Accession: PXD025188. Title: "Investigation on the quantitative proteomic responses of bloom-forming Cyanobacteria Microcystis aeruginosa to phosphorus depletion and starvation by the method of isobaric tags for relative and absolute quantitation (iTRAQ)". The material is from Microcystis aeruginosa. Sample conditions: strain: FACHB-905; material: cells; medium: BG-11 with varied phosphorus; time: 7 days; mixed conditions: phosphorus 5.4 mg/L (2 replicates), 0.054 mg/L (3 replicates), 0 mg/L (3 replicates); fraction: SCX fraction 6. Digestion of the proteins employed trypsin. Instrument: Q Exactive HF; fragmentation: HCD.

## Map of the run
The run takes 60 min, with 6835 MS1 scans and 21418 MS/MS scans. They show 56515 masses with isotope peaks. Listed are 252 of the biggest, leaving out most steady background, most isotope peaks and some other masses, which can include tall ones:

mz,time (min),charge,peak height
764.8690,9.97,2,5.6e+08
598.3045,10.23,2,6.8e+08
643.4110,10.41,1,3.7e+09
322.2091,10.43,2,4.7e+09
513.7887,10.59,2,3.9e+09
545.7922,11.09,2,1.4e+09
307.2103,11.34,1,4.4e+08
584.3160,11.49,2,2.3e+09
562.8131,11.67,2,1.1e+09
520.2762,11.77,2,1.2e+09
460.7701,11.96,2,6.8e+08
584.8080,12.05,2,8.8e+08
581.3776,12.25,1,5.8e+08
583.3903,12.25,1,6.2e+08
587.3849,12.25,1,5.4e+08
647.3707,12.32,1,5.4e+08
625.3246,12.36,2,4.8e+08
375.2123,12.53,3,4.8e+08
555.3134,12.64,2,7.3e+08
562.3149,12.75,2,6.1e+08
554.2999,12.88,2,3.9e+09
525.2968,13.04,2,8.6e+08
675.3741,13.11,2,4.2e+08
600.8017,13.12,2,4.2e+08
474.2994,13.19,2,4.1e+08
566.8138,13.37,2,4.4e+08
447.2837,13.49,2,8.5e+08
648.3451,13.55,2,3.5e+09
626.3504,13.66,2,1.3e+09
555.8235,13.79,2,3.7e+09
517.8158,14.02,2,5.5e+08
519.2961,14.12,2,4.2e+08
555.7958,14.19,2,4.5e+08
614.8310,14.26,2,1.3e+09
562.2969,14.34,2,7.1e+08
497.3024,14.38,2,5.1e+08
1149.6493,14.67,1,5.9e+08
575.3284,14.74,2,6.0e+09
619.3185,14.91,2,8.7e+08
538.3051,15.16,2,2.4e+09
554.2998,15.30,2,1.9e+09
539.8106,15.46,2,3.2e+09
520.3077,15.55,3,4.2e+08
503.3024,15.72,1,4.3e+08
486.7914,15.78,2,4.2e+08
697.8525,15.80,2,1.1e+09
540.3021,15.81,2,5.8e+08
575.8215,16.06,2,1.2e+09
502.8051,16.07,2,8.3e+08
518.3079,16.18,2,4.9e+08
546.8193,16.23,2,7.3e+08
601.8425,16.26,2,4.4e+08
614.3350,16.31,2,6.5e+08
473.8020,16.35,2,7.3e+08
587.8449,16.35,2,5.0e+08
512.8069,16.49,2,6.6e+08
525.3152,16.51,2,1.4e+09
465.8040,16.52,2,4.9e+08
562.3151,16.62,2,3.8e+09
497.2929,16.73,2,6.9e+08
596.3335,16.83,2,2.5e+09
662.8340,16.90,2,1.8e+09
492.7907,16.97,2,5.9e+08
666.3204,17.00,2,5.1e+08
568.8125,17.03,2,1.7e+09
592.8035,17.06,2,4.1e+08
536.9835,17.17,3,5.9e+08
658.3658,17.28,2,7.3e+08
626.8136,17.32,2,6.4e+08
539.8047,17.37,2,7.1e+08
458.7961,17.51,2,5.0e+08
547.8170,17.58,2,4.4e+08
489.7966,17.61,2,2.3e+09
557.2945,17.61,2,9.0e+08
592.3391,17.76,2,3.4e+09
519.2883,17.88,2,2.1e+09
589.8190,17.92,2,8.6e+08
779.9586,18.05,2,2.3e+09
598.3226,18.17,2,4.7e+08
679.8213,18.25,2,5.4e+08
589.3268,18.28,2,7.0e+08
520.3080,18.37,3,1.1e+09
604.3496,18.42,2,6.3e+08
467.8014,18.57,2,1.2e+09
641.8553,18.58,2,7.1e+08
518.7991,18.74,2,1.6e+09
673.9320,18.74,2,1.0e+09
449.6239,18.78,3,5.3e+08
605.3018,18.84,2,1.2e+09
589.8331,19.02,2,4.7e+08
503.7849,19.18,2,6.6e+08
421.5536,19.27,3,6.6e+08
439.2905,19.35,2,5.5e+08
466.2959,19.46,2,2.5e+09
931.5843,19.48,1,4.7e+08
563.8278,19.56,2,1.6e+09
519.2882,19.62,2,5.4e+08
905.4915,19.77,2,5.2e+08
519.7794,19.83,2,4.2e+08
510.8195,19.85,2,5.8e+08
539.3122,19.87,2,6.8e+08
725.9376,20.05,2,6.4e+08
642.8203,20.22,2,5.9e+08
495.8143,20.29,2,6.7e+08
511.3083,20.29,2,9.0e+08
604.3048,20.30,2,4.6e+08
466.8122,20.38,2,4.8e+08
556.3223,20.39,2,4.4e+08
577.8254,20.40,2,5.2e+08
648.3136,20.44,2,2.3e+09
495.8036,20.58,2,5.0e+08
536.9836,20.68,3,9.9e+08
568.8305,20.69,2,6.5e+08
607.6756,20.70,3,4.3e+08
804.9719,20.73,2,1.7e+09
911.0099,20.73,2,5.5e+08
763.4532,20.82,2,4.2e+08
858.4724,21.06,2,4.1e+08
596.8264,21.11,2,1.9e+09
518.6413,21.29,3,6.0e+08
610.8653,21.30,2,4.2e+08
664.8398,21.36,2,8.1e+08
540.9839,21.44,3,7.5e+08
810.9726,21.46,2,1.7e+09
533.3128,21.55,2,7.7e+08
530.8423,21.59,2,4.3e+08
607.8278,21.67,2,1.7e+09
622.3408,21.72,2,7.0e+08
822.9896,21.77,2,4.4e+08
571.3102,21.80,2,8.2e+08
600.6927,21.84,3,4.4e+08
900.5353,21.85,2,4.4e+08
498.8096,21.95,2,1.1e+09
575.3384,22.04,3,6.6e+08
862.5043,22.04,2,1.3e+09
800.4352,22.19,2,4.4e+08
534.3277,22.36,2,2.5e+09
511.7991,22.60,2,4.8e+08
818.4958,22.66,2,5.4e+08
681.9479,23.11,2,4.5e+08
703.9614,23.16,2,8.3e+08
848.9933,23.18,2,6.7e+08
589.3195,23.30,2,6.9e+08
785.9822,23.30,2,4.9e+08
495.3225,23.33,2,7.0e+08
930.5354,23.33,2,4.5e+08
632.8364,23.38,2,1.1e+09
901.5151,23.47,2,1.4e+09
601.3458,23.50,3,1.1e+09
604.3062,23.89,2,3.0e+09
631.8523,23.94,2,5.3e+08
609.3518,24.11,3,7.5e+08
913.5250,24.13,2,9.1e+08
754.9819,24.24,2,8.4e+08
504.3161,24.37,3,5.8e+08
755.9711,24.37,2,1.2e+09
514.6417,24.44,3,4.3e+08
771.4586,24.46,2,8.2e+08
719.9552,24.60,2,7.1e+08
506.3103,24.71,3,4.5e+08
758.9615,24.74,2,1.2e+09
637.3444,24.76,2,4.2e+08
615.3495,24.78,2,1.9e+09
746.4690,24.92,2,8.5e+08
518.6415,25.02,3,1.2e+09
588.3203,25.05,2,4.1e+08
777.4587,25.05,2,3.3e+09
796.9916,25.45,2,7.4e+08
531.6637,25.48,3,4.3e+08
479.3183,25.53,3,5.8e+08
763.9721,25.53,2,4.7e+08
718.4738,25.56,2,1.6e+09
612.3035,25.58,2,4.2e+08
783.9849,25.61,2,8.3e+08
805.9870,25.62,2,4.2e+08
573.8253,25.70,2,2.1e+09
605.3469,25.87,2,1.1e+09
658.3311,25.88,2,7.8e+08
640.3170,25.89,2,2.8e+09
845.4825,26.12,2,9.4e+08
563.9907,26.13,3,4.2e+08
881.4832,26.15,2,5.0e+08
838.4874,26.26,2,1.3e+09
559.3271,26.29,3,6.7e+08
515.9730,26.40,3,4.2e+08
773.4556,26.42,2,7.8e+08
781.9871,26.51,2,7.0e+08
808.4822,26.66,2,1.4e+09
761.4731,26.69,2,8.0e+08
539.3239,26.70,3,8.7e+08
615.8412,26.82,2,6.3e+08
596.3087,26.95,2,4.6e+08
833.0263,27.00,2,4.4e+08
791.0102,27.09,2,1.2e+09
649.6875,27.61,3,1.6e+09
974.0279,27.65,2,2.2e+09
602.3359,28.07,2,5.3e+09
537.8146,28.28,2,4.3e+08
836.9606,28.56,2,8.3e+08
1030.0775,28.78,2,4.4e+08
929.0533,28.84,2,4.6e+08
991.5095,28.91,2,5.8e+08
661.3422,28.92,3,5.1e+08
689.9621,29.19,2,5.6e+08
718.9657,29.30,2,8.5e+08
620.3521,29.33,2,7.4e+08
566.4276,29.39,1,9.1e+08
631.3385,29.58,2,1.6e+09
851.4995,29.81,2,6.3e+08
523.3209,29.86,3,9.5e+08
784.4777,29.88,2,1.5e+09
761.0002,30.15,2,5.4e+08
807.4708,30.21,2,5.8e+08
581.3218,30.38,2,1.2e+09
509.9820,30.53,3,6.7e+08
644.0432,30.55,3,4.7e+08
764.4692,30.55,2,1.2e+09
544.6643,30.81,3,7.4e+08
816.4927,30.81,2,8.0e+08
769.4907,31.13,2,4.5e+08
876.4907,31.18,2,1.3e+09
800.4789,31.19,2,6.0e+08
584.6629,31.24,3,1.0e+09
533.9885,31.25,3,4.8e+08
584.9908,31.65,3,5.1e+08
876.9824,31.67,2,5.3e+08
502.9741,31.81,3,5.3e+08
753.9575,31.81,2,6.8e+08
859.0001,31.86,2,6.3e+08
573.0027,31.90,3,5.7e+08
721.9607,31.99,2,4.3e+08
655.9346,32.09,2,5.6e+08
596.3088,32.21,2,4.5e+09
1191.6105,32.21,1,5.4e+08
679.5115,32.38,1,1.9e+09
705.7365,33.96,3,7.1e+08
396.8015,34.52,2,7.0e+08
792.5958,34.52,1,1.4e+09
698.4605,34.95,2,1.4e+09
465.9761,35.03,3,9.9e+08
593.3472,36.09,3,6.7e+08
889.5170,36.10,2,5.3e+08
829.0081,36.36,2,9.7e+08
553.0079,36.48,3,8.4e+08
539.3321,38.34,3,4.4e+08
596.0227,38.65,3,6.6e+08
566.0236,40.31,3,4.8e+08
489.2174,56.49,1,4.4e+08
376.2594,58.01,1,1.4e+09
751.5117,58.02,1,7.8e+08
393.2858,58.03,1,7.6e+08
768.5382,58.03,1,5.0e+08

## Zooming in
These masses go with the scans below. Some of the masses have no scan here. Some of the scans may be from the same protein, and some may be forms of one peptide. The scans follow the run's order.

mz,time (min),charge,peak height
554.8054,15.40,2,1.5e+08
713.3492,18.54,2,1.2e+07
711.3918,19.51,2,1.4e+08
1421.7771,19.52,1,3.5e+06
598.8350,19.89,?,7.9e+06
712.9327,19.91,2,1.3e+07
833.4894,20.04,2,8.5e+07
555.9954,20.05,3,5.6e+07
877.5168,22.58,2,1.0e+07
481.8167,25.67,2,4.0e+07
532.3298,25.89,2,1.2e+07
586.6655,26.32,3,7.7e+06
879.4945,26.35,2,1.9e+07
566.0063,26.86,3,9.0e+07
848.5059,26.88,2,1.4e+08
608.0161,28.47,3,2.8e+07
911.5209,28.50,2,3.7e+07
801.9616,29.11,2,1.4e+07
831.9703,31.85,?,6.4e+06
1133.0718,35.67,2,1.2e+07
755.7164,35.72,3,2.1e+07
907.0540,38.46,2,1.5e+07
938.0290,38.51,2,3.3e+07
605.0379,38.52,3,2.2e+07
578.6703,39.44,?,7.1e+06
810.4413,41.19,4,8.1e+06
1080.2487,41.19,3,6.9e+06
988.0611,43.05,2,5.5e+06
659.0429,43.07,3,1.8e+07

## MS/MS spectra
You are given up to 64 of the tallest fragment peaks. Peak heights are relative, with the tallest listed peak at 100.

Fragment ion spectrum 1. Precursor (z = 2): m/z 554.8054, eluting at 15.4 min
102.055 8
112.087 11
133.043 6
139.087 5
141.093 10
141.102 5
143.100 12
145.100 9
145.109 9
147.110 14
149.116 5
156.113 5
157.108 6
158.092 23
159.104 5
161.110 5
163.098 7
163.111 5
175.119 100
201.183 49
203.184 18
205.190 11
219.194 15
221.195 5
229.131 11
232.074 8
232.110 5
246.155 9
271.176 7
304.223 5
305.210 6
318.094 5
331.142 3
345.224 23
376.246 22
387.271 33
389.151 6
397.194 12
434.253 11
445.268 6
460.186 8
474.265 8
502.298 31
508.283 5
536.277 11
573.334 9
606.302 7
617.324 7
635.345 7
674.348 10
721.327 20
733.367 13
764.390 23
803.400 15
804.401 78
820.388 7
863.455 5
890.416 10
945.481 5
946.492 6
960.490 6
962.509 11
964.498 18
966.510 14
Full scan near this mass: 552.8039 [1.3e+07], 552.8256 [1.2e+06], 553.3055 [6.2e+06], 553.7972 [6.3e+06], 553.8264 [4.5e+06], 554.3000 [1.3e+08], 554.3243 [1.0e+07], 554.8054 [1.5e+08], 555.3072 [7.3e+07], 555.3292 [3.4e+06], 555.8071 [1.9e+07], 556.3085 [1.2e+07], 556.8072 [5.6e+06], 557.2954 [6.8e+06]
Best candidate: (+304.21)-AC(+57.02)VEVAR
How sure: 0.99
Competing matches: n/a
Protein: Putative endoribonuclease (MAE_11120, B0JSP0)
Peak labels: 102.06 imm(E); 112.09 imm(R-NH3); 133.04 imm(C(cam)); 157.11 y1-H2O; 158.09 y1-NH3; 175.12 y1; 229.13 y2-NH3; 246.16 y2; 305.21 intact tag; 345.22 y3; 376.25 b1; 389.15 C(+57.02)VE internal; 474.27 y4; 508.28 a2; 536.28 b2; 573.33 y5; 635.35 b3; 733.37 y6; 764.39 b4; 863.46 b5

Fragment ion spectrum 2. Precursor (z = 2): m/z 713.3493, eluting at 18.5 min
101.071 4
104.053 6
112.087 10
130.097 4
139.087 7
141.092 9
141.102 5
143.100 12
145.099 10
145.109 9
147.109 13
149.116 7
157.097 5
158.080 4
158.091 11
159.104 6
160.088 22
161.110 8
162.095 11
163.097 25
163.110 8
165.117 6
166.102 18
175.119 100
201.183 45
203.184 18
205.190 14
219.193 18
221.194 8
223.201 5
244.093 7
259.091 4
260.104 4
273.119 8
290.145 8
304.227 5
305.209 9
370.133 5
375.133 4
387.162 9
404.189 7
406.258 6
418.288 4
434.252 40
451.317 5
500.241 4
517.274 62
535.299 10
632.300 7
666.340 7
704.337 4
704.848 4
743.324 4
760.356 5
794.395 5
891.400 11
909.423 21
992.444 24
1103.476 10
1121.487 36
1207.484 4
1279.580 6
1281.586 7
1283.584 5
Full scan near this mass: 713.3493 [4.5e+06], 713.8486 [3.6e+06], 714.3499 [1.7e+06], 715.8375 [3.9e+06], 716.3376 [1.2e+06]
Best candidate: (+304.21)-Q(+0.98)TMQN(+0.98)LNDR
How sure: 0.99
Competing matches: n/a
Peak labels: 101.07 imm(Q); 104.05 imm(M); 112.09 imm(R-NH3); 158.09 y1-NH3; 175.12 y1; 244.09 QN(+0.98) internal; 260.10 MQ internal; 273.12 y2-NH3; 290.15 y2; 375.13 MQN(+0.98) internal; 387.16 y3-NH3; 404.19 y3; 406.26 a1; 434.25 b1; 500.24 y4-NH3; 517.27 y4; 535.30 b2; 632.30 y5; 666.34 b3; 704.34 prec-H2O++; 704.85 prec-NH3++; 743.32 y6-NH3; 760.36 y6; 794.40 b4; 891.40 y7; 909.42 b5; 992.44 y8

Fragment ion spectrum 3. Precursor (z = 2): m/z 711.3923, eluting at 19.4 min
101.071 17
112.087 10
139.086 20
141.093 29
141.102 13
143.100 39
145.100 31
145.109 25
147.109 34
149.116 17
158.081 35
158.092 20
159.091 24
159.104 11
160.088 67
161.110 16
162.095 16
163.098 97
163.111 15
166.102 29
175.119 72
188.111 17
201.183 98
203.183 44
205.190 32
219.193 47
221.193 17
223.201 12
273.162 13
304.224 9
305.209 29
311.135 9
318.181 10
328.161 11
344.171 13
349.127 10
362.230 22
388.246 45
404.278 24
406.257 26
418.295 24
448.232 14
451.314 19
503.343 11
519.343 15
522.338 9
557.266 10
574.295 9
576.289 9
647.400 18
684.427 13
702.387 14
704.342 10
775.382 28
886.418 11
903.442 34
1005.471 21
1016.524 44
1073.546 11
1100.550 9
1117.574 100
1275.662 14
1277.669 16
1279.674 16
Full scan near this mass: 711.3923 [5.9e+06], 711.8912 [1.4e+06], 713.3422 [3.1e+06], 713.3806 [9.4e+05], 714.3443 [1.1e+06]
Best candidate: (+304.21)-TIQAQQSWR
How sure: 0.99
Competing matches: n/a
Protein: ATP synthase epsilon chain (atpC, B0JFM8)
Peak labels: 101.07 imm(Q); 112.09 imm(R-NH3); 158.09 y1-NH3; 159.09 imm(W); 175.12 y1; 305.21 intact tag; 328.16 QAQ internal; 344.17 y2-NH3; 406.26 b1; 448.23 y3; 519.34 b2; 576.29 y4; 647.40 b3; 702.39 prec-H2O++; 704.34 y5; 775.38 y6; 886.42 y7-NH3; 903.44 y7; 1016.52 y8

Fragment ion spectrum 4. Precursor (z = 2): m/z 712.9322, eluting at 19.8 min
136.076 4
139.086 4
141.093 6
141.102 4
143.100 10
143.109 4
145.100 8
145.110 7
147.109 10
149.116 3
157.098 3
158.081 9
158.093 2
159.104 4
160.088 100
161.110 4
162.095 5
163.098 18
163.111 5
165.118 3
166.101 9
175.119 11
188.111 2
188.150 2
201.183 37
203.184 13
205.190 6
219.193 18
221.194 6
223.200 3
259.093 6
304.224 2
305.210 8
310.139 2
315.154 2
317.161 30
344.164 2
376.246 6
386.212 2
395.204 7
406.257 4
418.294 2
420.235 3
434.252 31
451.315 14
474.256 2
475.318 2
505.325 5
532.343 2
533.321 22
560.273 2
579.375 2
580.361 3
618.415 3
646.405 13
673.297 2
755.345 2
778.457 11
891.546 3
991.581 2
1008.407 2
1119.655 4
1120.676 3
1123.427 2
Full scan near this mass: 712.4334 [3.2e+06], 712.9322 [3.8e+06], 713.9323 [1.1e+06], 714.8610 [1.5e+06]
Best candidate: (+304.21)-EVLPTEK(+304.21) with an M+1 precursor
How sure: 0.95
Competing matches: n/a
Protein: Long-chain-fatty-acid CoA ligase (MAE_58850, B0JIZ9)
Peak labels: 305.21 intact tag; 406.26 a1; 434.25 b1; 451.32 y1; 505.33 a2; 533.32 b2; 580.36 y2; 618.42 a3; 646.41 b3; 778.46 y4; 891.55 y5

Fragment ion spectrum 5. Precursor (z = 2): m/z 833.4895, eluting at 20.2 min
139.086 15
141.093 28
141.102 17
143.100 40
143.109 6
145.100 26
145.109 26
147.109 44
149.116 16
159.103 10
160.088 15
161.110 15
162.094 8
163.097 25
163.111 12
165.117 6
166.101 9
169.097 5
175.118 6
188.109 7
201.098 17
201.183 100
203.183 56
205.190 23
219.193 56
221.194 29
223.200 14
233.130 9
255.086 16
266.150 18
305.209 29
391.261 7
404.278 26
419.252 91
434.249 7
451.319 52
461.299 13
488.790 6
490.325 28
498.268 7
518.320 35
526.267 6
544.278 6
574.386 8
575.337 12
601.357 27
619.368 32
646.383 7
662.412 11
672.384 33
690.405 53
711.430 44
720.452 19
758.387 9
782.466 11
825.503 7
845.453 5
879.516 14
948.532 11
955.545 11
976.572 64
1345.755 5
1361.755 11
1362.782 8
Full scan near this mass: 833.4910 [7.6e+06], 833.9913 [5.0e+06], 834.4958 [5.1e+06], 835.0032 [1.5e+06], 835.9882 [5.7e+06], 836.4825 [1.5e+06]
Best candidate: (+304.21)-NVTAPPAPYK(+304.21)
How sure: 0.99
Competing matches: n/a
Protein: Sulfite reductase [ferredoxin] (sir, B0JW71)
Peak labels: 266.15 APP internal; 305.21 intact tag; 391.26 a1; 419.25 b1; 451.32 y1; 488.79 y6++; 490.33 a2; 518.32 b2; 526.27 PPAPY internal; 601.36 b3-H2O; 619.37 b3; 662.41 a4; 690.41 b4; 711.43 y3; 782.47 y4; 879.52 y5; 955.55 b7; 976.57 y6

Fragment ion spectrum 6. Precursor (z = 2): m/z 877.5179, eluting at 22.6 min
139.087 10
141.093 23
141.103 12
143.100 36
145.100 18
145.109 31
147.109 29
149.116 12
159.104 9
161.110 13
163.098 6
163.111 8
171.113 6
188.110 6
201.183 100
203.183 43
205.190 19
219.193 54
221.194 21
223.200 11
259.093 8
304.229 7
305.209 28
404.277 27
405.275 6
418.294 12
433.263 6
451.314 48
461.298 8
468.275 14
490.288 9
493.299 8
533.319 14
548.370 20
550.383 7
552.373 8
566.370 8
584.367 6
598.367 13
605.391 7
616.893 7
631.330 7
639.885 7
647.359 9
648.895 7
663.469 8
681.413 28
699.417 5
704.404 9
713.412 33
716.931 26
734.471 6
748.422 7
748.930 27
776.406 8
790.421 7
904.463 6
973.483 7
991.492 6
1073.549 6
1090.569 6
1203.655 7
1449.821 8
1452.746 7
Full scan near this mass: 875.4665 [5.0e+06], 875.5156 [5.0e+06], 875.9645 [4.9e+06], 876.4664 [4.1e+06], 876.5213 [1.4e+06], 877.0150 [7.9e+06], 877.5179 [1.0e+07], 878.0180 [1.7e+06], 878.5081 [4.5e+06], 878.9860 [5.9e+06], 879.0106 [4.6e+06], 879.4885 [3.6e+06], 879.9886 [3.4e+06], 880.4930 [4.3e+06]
Best candidate: (+304.21)-VENEQSVLVK(+304.21) with an M+1 precursor
How sure: 0.99
Competing matches: n/a
Protein: Shikimate 5-dehydrogenase (MAE_06510, B0JPG2)
Peak labels: 305.21 intact tag; 404.28 b1; 451.31 y1; 533.32 b2; 550.38 y2; 647.36 b3; 663.47 y3; 776.41 b4; 904.46 b5; 973.48 b6-H2O; 991.49 b6; 1073.55 b7-NH3; 1090.57 b7; 1203.66 b8

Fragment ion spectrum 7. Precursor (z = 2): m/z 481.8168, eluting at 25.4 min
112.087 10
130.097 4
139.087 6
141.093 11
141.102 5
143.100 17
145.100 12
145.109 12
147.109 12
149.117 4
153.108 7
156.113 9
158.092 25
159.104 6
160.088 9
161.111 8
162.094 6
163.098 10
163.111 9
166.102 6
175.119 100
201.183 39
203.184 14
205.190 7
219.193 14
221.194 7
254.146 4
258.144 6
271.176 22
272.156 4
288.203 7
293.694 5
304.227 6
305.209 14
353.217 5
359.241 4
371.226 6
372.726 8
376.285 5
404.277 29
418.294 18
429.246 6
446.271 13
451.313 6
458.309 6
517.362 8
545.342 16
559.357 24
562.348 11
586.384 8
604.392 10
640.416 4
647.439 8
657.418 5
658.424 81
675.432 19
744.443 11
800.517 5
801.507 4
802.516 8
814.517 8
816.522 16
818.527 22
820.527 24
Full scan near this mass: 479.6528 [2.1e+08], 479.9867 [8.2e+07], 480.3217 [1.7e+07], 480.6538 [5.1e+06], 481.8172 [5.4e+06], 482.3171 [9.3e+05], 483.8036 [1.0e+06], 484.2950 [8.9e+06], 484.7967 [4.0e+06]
Best candidate: none found

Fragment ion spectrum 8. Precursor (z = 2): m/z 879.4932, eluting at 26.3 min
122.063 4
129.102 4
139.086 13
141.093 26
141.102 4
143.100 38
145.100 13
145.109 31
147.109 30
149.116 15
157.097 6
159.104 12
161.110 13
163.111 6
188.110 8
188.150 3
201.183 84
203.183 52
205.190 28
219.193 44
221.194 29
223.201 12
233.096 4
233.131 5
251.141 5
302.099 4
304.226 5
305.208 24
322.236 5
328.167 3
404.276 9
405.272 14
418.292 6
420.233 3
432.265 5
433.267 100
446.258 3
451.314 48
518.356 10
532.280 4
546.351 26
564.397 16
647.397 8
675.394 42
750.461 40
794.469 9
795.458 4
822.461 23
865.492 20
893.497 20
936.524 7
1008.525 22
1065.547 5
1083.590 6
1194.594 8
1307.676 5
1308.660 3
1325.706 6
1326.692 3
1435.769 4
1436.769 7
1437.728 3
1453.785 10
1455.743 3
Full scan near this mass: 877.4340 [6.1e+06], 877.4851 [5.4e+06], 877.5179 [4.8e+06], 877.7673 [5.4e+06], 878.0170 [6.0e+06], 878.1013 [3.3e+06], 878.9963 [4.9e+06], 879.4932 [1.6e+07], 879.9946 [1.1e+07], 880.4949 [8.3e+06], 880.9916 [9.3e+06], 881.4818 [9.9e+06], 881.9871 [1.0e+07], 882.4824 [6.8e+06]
Best candidate: (+304.21)-QLFEQ(+0.98)Q(+0.98)NIK(+304.21)
How sure: 0.35
Competing matches: (+304.21)-QLFEQQ(+0.98)N(+0.98)IK(+304.21), probability 0.25; (+304.21)-QLFEQ(+0.98)QN(+0.98)IK(+304.21), probability 0.20; (+304.21)-QLEFQ(+0.98)Q(+0.98)NIK(+304.21), probability 0.10
Protein: Short-chain dehydrogenase/reductase (MAE_27860, B0JJG6)
Peak labels, assuming the first: 305.21 intact tag; 405.27 a1; 433.27 b1; 451.31 y1; 518.36 a2; 546.35 b2; 564.40 y2; 794.47 a4; 822.46 b4; 936.52 y5; 1194.59 b7; 1307.68 b8; 1325.71 y8

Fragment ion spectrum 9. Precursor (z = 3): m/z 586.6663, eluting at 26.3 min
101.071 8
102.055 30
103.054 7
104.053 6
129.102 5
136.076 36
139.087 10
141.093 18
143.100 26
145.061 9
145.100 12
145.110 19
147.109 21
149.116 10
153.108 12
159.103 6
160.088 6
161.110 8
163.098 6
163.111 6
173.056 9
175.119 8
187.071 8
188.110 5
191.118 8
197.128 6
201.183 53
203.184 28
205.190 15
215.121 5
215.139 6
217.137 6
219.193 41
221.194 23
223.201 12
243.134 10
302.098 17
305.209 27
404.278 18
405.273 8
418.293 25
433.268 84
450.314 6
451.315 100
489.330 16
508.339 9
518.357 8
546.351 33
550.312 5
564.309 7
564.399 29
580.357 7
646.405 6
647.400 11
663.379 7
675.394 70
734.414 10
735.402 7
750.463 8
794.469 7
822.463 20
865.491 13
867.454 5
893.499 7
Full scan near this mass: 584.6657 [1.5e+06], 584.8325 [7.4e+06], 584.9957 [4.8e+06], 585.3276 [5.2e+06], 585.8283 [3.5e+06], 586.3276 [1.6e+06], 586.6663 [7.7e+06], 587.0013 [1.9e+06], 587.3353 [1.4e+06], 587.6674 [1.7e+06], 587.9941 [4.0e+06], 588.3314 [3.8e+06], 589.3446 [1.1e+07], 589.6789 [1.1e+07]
Best candidate: (+304.21)-QLFEQ(+0.98)QN(+0.98)IK(+304.21)
How sure: 0.30
Competing matches: (+304.21)-QLFEQQ(+0.98)N(+0.98)IK(+304.21), probability 0.30; (+304.21)-QLFEQ(+0.98)Q(+0.98)NIK(+304.21), probability 0.25; (+304.21)-QLFEQQ(+0.98)NIK(+304.21) with an M+1 precursor, probability 0.05
Protein: Short-chain dehydrogenase/reductase (MAE_27860, B0JJG6)
Peak labels, assuming the first: 101.07 imm(Q); 102.06 imm(E); 305.21 intact tag; 405.27 a1; 433.27 b1; 451.32 y1; 518.36 a2; 546.35 b2; 564.40 y2; 794.47 a4; 822.46 b4

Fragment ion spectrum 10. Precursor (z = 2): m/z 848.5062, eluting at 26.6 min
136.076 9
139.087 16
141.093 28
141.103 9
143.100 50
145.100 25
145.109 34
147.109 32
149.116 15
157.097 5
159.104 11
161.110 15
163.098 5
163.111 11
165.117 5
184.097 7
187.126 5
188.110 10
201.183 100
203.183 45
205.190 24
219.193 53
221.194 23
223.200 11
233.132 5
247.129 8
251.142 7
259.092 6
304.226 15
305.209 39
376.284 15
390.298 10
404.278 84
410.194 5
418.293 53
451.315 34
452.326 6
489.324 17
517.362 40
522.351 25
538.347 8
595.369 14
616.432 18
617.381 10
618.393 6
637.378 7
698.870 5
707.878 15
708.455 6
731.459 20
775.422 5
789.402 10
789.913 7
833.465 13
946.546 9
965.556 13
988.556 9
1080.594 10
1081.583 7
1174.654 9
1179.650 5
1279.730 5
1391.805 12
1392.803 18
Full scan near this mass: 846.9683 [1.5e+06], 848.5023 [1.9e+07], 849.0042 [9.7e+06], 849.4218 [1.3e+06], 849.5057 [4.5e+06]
Best candidate: (+304.21)-VLVN(+0.98)GAELGSK(+304.21)
How sure: 0.99
Competing matches: n/a
Protein: ATP synthase epsilon chain (atpC, B0JFM8)
Peak labels: 376.28 a1; 404.28 b1; 451.32 y1; 517.36 b2; 538.35 y2; 595.37 y3; 616.43 b3; 708.46 y4; 731.46 b4; 965.56 y7; 988.56 b7; 1080.59 y8; 1179.65 y9

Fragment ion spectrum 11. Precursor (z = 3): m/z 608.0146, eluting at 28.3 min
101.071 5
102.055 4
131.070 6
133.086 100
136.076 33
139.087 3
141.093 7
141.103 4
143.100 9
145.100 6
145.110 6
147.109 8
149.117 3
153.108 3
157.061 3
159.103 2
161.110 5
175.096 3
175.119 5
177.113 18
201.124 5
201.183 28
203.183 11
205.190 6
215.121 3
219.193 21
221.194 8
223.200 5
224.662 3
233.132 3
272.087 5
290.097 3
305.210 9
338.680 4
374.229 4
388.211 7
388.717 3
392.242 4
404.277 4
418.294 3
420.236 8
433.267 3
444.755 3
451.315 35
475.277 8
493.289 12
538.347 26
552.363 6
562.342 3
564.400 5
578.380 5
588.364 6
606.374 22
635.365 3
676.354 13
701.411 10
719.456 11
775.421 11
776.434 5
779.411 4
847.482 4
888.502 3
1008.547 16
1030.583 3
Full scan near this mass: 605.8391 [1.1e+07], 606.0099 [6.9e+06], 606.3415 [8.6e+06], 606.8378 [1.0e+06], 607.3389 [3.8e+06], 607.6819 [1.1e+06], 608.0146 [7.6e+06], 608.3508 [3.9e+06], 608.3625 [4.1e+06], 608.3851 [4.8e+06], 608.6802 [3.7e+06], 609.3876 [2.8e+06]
Best candidate: (+304.21)-STILSSDLYSK(+304.21)
How sure: 0.98
Competing matches: n/a
Protein: Long-chain-fatty-acid CoA ligase (MAE_58850, B0JIZ9)
Peak labels: 136.08 imm(Y); 272.09 SSD-H2O internal; 290.10 SSD internal; 305.21 intact tag; 392.24 b1; 451.32 y1; 475.28 b2-H2O; 493.29 b2; 538.35 y2; 578.38 a3; 588.36 b3-H2O; 606.37 b3; 701.41 y3; 719.46 b4; 1008.55 b7

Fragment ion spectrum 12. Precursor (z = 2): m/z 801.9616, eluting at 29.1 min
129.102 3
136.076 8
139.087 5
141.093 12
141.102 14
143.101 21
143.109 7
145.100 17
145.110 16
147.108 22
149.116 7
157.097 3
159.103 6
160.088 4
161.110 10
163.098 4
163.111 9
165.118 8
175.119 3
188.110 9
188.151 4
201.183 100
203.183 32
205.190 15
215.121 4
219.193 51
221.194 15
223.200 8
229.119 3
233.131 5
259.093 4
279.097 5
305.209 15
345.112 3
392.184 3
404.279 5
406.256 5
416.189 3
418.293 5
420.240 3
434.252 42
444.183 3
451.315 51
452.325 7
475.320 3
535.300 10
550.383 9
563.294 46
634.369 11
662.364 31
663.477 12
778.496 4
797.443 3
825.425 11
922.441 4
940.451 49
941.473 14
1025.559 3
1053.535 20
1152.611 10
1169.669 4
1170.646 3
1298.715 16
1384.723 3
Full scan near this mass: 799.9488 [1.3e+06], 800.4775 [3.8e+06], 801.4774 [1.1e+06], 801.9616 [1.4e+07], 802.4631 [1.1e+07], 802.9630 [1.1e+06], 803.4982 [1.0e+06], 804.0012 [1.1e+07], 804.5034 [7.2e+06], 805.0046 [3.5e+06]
Best candidate: (+304.21)-EEVYDLVK(+304.21)
How sure: 0.99
Competing matches: n/a
Protein: Sulfite reductase [ferredoxin] (sir, B0JW71)
Peak labels: 136.08 imm(Y); 305.21 intact tag; 406.26 a1; 434.25 b1; 451.32 y1; 535.30 a2; 550.38 y2; 563.29 b2; 634.37 a3; 662.36 b3; 778.50 y4; 825.43 b4; 922.44 b5-H2O; 940.45 b5; 1053.54 b6; 1152.61 b7; 1169.67 y7

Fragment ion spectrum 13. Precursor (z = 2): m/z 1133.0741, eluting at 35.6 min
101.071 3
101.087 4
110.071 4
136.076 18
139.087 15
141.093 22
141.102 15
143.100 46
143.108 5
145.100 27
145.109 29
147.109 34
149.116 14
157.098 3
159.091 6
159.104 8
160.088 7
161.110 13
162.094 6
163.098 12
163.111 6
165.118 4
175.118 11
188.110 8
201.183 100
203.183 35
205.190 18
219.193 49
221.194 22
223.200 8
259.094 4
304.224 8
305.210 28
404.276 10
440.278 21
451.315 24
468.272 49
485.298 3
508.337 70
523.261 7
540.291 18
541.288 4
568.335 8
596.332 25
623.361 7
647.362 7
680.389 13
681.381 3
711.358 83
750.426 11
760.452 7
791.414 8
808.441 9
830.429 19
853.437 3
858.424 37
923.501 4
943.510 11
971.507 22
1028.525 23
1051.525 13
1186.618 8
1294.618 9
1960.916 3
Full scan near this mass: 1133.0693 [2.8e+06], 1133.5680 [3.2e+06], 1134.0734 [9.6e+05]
Best candidate: (+304.21)-YQDFLGWNEQGDGK(+304.21)
How sure: 0.99
Competing matches: n/a
Protein: Sulfite reductase [ferredoxin] (sir, B0JW71)
Peak labels: 101.07 imm(Q); 136.08 imm(Y); 159.09 imm(W); 305.21 intact tag; 440.28 a1; 451.32 y1; 468.27 b1; 508.34 y2; 568.34 a2; 596.33 b2; 623.36 y3; 680.39 y4; 711.36 b3; 791.41 y5-NH3; 808.44 y5; 830.43 a4; 858.42 b4; 943.51 a5; 971.51 b5; 1028.53 b6; 1051.53 y7; 1294.62 y9

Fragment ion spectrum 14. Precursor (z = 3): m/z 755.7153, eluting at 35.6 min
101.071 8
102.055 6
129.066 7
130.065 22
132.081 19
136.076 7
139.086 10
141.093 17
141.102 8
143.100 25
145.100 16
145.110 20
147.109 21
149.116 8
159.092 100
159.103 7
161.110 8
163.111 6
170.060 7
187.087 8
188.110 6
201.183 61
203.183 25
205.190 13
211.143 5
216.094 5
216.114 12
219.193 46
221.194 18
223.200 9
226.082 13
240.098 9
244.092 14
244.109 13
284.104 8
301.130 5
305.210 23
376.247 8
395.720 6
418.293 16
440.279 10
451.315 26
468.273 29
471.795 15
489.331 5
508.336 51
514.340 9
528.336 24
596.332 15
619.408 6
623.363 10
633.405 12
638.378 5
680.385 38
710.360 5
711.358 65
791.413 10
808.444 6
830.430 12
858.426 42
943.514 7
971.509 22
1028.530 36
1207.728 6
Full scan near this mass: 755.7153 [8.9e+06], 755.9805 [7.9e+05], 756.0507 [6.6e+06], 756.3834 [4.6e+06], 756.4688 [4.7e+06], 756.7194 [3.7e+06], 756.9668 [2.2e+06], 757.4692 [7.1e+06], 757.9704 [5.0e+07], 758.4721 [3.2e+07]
Same neutral mass as scan 13, in a different charge state and at about the same time. Shared peaks include scan 13's b4, b5, b6, y1, y2, y3, y4 and y5.
Best candidate: (+304.21)-YQDFLGWNEQGDGK(+304.21)
How sure: 0.99
Competing matches: n/a
Protein: Sulfite reductase [ferredoxin] (sir, B0JW71)
Peak labels: 101.07 imm(Q); 102.06 imm(E); 136.08 imm(Y); 159.09 imm(W); 244.09 QD internal; 301.13 WN internal; 305.21 intact tag; 395.72 y5-H2O++; 440.28 a1; 451.32 y1; 468.27 b1; 508.34 y2; 596.33 b2; 623.36 y3; 680.39 y4; 711.36 b3; 791.41 y5-NH3; 808.44 y5; 830.43 a4; 858.43 b4; 943.51 a5; 971.51 b5; 1028.53 b6

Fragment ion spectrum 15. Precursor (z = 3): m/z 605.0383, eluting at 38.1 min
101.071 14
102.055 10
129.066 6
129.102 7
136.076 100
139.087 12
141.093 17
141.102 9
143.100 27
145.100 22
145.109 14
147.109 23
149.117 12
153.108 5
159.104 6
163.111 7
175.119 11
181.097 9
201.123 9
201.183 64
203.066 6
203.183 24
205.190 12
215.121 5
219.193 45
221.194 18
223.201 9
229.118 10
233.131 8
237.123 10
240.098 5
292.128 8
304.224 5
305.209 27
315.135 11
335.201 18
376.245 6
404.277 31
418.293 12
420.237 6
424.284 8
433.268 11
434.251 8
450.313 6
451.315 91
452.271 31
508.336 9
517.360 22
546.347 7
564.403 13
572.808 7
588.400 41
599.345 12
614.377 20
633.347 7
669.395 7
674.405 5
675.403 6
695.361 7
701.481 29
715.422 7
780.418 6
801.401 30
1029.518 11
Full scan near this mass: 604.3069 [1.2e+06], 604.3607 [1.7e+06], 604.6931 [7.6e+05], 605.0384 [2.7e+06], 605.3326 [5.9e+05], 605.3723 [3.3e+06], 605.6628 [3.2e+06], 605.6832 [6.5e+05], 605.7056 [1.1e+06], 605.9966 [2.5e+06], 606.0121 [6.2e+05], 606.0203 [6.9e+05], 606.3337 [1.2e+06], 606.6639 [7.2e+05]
Best candidate: (+304.21)-VLALYQQELK(+304.21)
How sure: 0.98
Competing matches: n/a
Protein: Long-chain-fatty-acid CoA ligase (MAE_58850, B0JIZ9)
Peak labels: 101.07 imm(Q); 102.06 imm(E); 136.08 imm(Y); 305.21 intact tag; 404.28 b1; 451.32 y1; 517.36 b2; 564.40 y2; 588.40 b3; 701.48 b4

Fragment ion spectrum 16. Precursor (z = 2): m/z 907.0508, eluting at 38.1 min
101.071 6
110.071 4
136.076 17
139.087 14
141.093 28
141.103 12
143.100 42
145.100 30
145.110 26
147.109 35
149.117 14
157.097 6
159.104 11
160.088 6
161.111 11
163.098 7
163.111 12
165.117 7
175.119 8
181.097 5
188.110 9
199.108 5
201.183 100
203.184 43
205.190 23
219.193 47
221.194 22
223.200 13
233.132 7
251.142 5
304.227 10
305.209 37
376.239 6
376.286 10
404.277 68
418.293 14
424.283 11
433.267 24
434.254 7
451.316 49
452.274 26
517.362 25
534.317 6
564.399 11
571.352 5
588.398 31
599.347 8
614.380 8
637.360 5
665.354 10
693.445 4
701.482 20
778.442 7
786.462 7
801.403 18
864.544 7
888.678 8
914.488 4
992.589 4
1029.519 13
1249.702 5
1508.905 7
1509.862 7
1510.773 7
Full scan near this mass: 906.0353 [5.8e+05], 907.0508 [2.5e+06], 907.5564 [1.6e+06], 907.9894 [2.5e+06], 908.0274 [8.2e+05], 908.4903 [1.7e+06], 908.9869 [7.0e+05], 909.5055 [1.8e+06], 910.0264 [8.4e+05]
Same neutral mass as scan 15, at another charge and at about the same time. Shared peaks include scan 15's b1, b2, b3, b4, y1 and y2.
Best candidate: (+304.21)-VLALYQQELK(+304.21)
How sure: 0.99
Competing matches: n/a
Protein: Long-chain-fatty-acid CoA ligase (MAE_58850, B0JIZ9)
Peak labels: 101.07 imm(Q); 136.08 imm(Y); 305.21 intact tag; 376.29 a1; 404.28 b1; 451.32 y1; 517.36 b2; 564.40 y2; 588.40 b3; 693.45 y3; 701.48 b4; 864.54 b5; 1249.70 b8

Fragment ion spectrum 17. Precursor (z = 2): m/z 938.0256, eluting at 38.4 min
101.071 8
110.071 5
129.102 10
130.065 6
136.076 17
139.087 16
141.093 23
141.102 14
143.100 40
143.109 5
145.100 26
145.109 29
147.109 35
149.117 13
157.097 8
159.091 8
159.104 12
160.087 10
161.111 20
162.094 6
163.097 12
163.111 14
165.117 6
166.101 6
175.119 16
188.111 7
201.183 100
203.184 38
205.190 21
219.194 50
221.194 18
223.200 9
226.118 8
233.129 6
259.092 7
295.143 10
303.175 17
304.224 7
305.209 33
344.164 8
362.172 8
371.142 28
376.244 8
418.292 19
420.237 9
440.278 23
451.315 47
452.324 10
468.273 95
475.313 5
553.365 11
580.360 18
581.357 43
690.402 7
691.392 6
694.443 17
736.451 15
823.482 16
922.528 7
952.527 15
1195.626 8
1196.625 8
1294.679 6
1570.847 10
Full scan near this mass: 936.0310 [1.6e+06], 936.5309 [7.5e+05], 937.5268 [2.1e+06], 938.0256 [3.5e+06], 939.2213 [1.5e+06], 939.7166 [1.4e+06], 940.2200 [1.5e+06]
Best candidate: (+304.21)-YILEEWGVEK(+304.21) with an M+1 precursor
How sure: 0.99
Competing matches: n/a
Protein: Sulfite reductase [ferredoxin] (sir, B0JW71)
Peak labels: 136.08 imm(Y); 159.09 imm(W); 305.21 intact tag; 440.28 a1; 451.32 y1; 468.27 b1; 553.37 a2; 580.36 y2; 581.36 b2; 694.44 b3; 736.45 y4; 823.48 b4; 922.53 y5; 952.53 b5; 1195.63 b7; 1196.63 b7 iso1; 1294.68 b8

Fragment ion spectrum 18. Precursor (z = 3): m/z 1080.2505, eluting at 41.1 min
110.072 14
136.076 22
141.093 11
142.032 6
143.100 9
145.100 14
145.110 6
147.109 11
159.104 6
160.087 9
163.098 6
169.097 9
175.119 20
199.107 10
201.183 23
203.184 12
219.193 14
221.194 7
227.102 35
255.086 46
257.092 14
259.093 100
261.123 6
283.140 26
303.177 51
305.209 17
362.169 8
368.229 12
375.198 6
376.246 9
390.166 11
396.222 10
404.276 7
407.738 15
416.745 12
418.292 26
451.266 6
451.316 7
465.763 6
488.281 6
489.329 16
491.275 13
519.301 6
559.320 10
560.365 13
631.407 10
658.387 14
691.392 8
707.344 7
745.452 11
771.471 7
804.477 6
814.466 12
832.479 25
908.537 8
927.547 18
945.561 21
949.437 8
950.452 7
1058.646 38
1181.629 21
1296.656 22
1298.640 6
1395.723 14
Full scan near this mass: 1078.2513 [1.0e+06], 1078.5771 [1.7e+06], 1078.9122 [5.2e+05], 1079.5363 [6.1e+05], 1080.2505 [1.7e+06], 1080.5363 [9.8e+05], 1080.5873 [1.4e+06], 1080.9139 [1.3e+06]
Best candidate: (+304.21)-IAAANSILPEYPADIVDGSEHIVALAER
How sure: 0.90
Competing matches: n/a
Protein: DNA-binding ferritin-like protein (MAE_62840, B0JLA7)
Peak labels: 110.07 imm(H); 136.08 imm(Y); 175.12 y1; 375.20 y3; 390.17 PEY internal; 418.29 b1; 488.28 y4; 489.33 b2; 559.32 y5; 560.37 b3; 631.41 b4; 658.39 y6; 745.45 b5; 771.47 y7; 814.47 b6-H2O; 832.48 b6; 908.54 y8; 927.55 b7-H2O; 945.56 b7; 1058.65 b8; 1181.63 y11; 1296.66 y12; 1395.72 y13

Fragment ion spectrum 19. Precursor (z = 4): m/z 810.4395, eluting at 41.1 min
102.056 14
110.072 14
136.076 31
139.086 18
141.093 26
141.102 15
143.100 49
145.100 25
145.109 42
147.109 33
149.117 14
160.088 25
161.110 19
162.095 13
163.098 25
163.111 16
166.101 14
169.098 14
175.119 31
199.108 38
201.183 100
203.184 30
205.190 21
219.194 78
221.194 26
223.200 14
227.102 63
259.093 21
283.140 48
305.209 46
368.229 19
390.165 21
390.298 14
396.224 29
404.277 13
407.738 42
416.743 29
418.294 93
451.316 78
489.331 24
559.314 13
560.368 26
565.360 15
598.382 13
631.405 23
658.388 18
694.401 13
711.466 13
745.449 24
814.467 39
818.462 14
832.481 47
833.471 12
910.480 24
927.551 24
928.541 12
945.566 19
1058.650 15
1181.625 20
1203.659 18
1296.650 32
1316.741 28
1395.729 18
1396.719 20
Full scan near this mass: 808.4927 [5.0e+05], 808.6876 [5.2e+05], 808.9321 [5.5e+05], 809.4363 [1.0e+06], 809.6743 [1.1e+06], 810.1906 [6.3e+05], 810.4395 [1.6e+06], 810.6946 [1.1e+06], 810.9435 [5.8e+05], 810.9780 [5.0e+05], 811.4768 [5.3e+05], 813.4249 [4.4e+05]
The same neutral mass as scan 18, in a different charge state and at about the same time. Shared peaks include scan 18's b7, b8, y1, y5, y6, y11, y12 and y13.
Best candidate: (+304.21)-IAAANSILPEYPADIVDGSEHIVALAER
How sure: 0.90
Competing matches: n/a
Protein: DNA-binding ferritin-like protein (MAE_62840, B0JLA7)
Peak labels: 102.06 imm(E); 110.07 imm(H); 136.08 imm(Y); 175.12 y1; 390.17 PEY internal; 390.30 a1; 418.29 b1; 489.33 b2; 559.31 y5; 560.37 b3; 631.41 b4; 658.39 y6; 745.45 b5; 814.47 b6-H2O; 832.48 b6; 927.55 b7-H2O; 928.54 b7-NH3; 945.57 b7; 1058.65 b8; 1181.63 y11; 1296.65 y12; 1395.73 y13

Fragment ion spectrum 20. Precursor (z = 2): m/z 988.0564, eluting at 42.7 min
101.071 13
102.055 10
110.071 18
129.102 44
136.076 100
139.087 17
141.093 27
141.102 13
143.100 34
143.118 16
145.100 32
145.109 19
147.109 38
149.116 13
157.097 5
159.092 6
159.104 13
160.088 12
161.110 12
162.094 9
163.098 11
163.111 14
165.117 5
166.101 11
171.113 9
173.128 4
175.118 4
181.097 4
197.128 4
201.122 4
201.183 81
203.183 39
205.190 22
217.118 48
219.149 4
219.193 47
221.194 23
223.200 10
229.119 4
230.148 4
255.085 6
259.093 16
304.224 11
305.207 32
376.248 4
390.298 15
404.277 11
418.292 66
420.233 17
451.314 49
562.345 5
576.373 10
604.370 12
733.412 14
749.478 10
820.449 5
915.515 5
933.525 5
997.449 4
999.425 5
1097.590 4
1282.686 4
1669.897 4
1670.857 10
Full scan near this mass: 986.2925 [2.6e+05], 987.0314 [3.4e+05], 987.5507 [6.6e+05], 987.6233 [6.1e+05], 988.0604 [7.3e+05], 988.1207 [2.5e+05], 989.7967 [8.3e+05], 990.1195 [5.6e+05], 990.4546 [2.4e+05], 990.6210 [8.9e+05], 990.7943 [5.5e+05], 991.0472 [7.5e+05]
Best candidate: (+304.21)-LWESLYEGIQK(+304.21) with an M+1 precursor
How sure: 0.99
Competing matches: n/a
Protein: Long-chain-fatty-acid CoA ligase (MAE_58850, B0JIZ9)
Peak labels: 101.07 imm(Q); 102.06 imm(E); 136.08 imm(Y); 159.09 imm(W); 305.21 intact tag; 390.30 a1; 418.29 b1; 451.31 y1; 562.35 y2-NH3; 576.37 a2; 604.37 b2; 733.41 b3; 749.48 y4; 820.45 b4; 915.52 b5-H2O; 933.53 b5

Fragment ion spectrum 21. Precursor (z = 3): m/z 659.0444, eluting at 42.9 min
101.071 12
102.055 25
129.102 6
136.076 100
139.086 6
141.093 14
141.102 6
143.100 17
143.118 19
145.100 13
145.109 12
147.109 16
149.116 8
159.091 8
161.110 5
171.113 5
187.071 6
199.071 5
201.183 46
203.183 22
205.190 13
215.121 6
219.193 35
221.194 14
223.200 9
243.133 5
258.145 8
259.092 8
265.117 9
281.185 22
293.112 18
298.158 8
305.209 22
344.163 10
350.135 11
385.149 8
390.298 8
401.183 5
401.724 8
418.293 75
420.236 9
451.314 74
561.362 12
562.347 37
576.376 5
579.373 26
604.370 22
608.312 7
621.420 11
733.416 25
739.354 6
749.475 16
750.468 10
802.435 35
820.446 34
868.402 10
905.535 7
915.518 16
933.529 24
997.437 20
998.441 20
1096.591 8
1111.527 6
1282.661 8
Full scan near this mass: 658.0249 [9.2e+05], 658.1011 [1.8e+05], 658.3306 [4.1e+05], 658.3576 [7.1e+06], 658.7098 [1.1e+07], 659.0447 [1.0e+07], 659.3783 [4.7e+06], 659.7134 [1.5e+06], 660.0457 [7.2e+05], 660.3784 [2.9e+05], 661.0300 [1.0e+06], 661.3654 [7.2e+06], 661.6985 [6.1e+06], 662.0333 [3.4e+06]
Best candidate: (+304.21)-LWESLYEGIQK(+304.21) with an M+1 precursor
How sure: 0.99
Competing matches: n/a
Protein: Long-chain-fatty-acid CoA ligase (MAE_58850, B0JIZ9)
Peak labels: 101.07 imm(Q); 102.06 imm(E); 136.08 imm(Y); 143.12 GI-CO internal; 159.09 imm(W); 171.11 GI internal; 187.07 EG internal; 265.12 YE-CO internal; 293.11 YE internal; 305.21 intact tag; 350.14 YEG internal; 390.30 a1; 418.29 b1; 451.31 y1; 561.36 y2-H2O; 562.35 y2-NH3; 576.38 a2; 579.37 y2; 604.37 b2; 733.42 b3; 749.48 y4; 802.44 b4-H2O; 820.45 b4; 905.54 a5; 915.52 b5-H2O; 933.53 b5; 1096.59 b6; 1282.66 b8

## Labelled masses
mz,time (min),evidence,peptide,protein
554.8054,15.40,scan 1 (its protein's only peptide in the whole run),(+304.21)-AC(+57.02)VEVAR,Putative endoribonuclease (B0JSP0) (rests on one peptide)
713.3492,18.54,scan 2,(+304.21)-Q(+0.98)TMQN(+0.98)LNDR,-
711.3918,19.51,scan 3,(+304.21)-TIQAQQSWR,atpC
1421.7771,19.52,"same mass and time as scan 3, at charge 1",(+304.21)-TIQAQQSWR,atpC
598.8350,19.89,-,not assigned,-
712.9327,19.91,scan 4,(+304.21)-EVLPTEK(+304.21) with an M+1 precursor,Long-chain-fatty-acid CoA ligase (B0JIZ9)
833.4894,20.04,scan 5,(+304.21)-NVTAPPAPYK(+304.21),sir
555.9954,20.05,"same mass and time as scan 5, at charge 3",(+304.21)-NVTAPPAPYK(+304.21),sir
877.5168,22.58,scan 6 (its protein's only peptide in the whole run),(+304.21)-VENEQSVLVK(+304.21) with an M+1 precursor,Shikimate 5-dehydrogenase (B0JPG2) (rests on one peptide)
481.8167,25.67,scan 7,not assigned,-
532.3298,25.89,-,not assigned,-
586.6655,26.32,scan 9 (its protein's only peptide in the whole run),(+304.21)-QLFEQ(+0.98)QN(+0.98)IK(+304.21) (modification uncertain),Short-chain dehydrogenase/reductase (B0JJG6) (rests on one peptide)
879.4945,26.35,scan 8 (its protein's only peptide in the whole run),(+304.21)-QLFEQ(+0.98)Q(+0.98)NIK(+304.21) (site uncertain),Short-chain dehydrogenase/reductase (B0JJG6) (rests on one peptide)
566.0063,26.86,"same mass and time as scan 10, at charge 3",(+304.21)-VLVN(+0.98)GAELGSK(+304.21),atpC
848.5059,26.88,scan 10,(+304.21)-VLVN(+0.98)GAELGSK(+304.21),atpC
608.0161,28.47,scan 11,(+304.21)-STILSSDLYSK(+304.21),Long-chain-fatty-acid CoA ligase (B0JIZ9)
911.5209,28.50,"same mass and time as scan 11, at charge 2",(+304.21)-STILSSDLYSK(+304.21),Long-chain-fatty-acid CoA ligase (B0JIZ9)
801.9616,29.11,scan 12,(+304.21)-EEVYDLVK(+304.21),sir
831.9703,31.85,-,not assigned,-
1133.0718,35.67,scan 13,(+304.21)-YQDFLGWNEQGDGK(+304.21),sir
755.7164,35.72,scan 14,(+304.21)-YQDFLGWNEQGDGK(+304.21),sir
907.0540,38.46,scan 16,(+304.21)-VLALYQQELK(+304.21),Long-chain-fatty-acid CoA ligase (B0JIZ9)
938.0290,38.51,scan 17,(+304.21)-YILEEWGVEK(+304.21) with an M+1 precursor,sir
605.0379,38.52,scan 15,(+304.21)-VLALYQQELK(+304.21),Long-chain-fatty-acid CoA ligase (B0JIZ9)
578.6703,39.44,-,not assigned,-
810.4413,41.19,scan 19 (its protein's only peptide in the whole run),(+304.21)-IAAANSILPEYPADIVDGSEHIVALAER,DNA-binding ferritin-like protein (B0JLA7) (rests on one peptide)
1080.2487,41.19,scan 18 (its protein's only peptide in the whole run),(+304.21)-IAAANSILPEYPADIVDGSEHIVALAER,DNA-binding ferritin-like protein (B0JLA7) (rests on one peptide)
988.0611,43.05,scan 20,(+304.21)-LWESLYEGIQK(+304.21) with an M+1 precursor,Long-chain-fatty-acid CoA ligase (B0JIZ9)
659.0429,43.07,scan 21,(+304.21)-LWESLYEGIQK(+304.21) with an M+1 precursor,Long-chain-fatty-acid CoA ligase (B0JIZ9)

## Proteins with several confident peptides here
- Scans 3 and 10: 2 peptides of ATP synthase epsilon chain (atpC, B0JFM8). These scans cover residues 76-86 and 115-123 of its 138 residues.
- Scans 4, 11, 15, 16, 20 and 21: 4 peptides of Long-chain-fatty-acid CoA ligase (MAE_58850, B0JIZ9). These scans cover residues 274-284, 431-437, 561-571 and 573-582 of its 639 residues.
- Scans 5, 12, 13, 14 and 17: 4 peptides of Sulfite reductase [ferredoxin] (sir, B0JW71). These scans cover residues 145-154, 294-301, 323-332 and 356-369 of its 645 residues.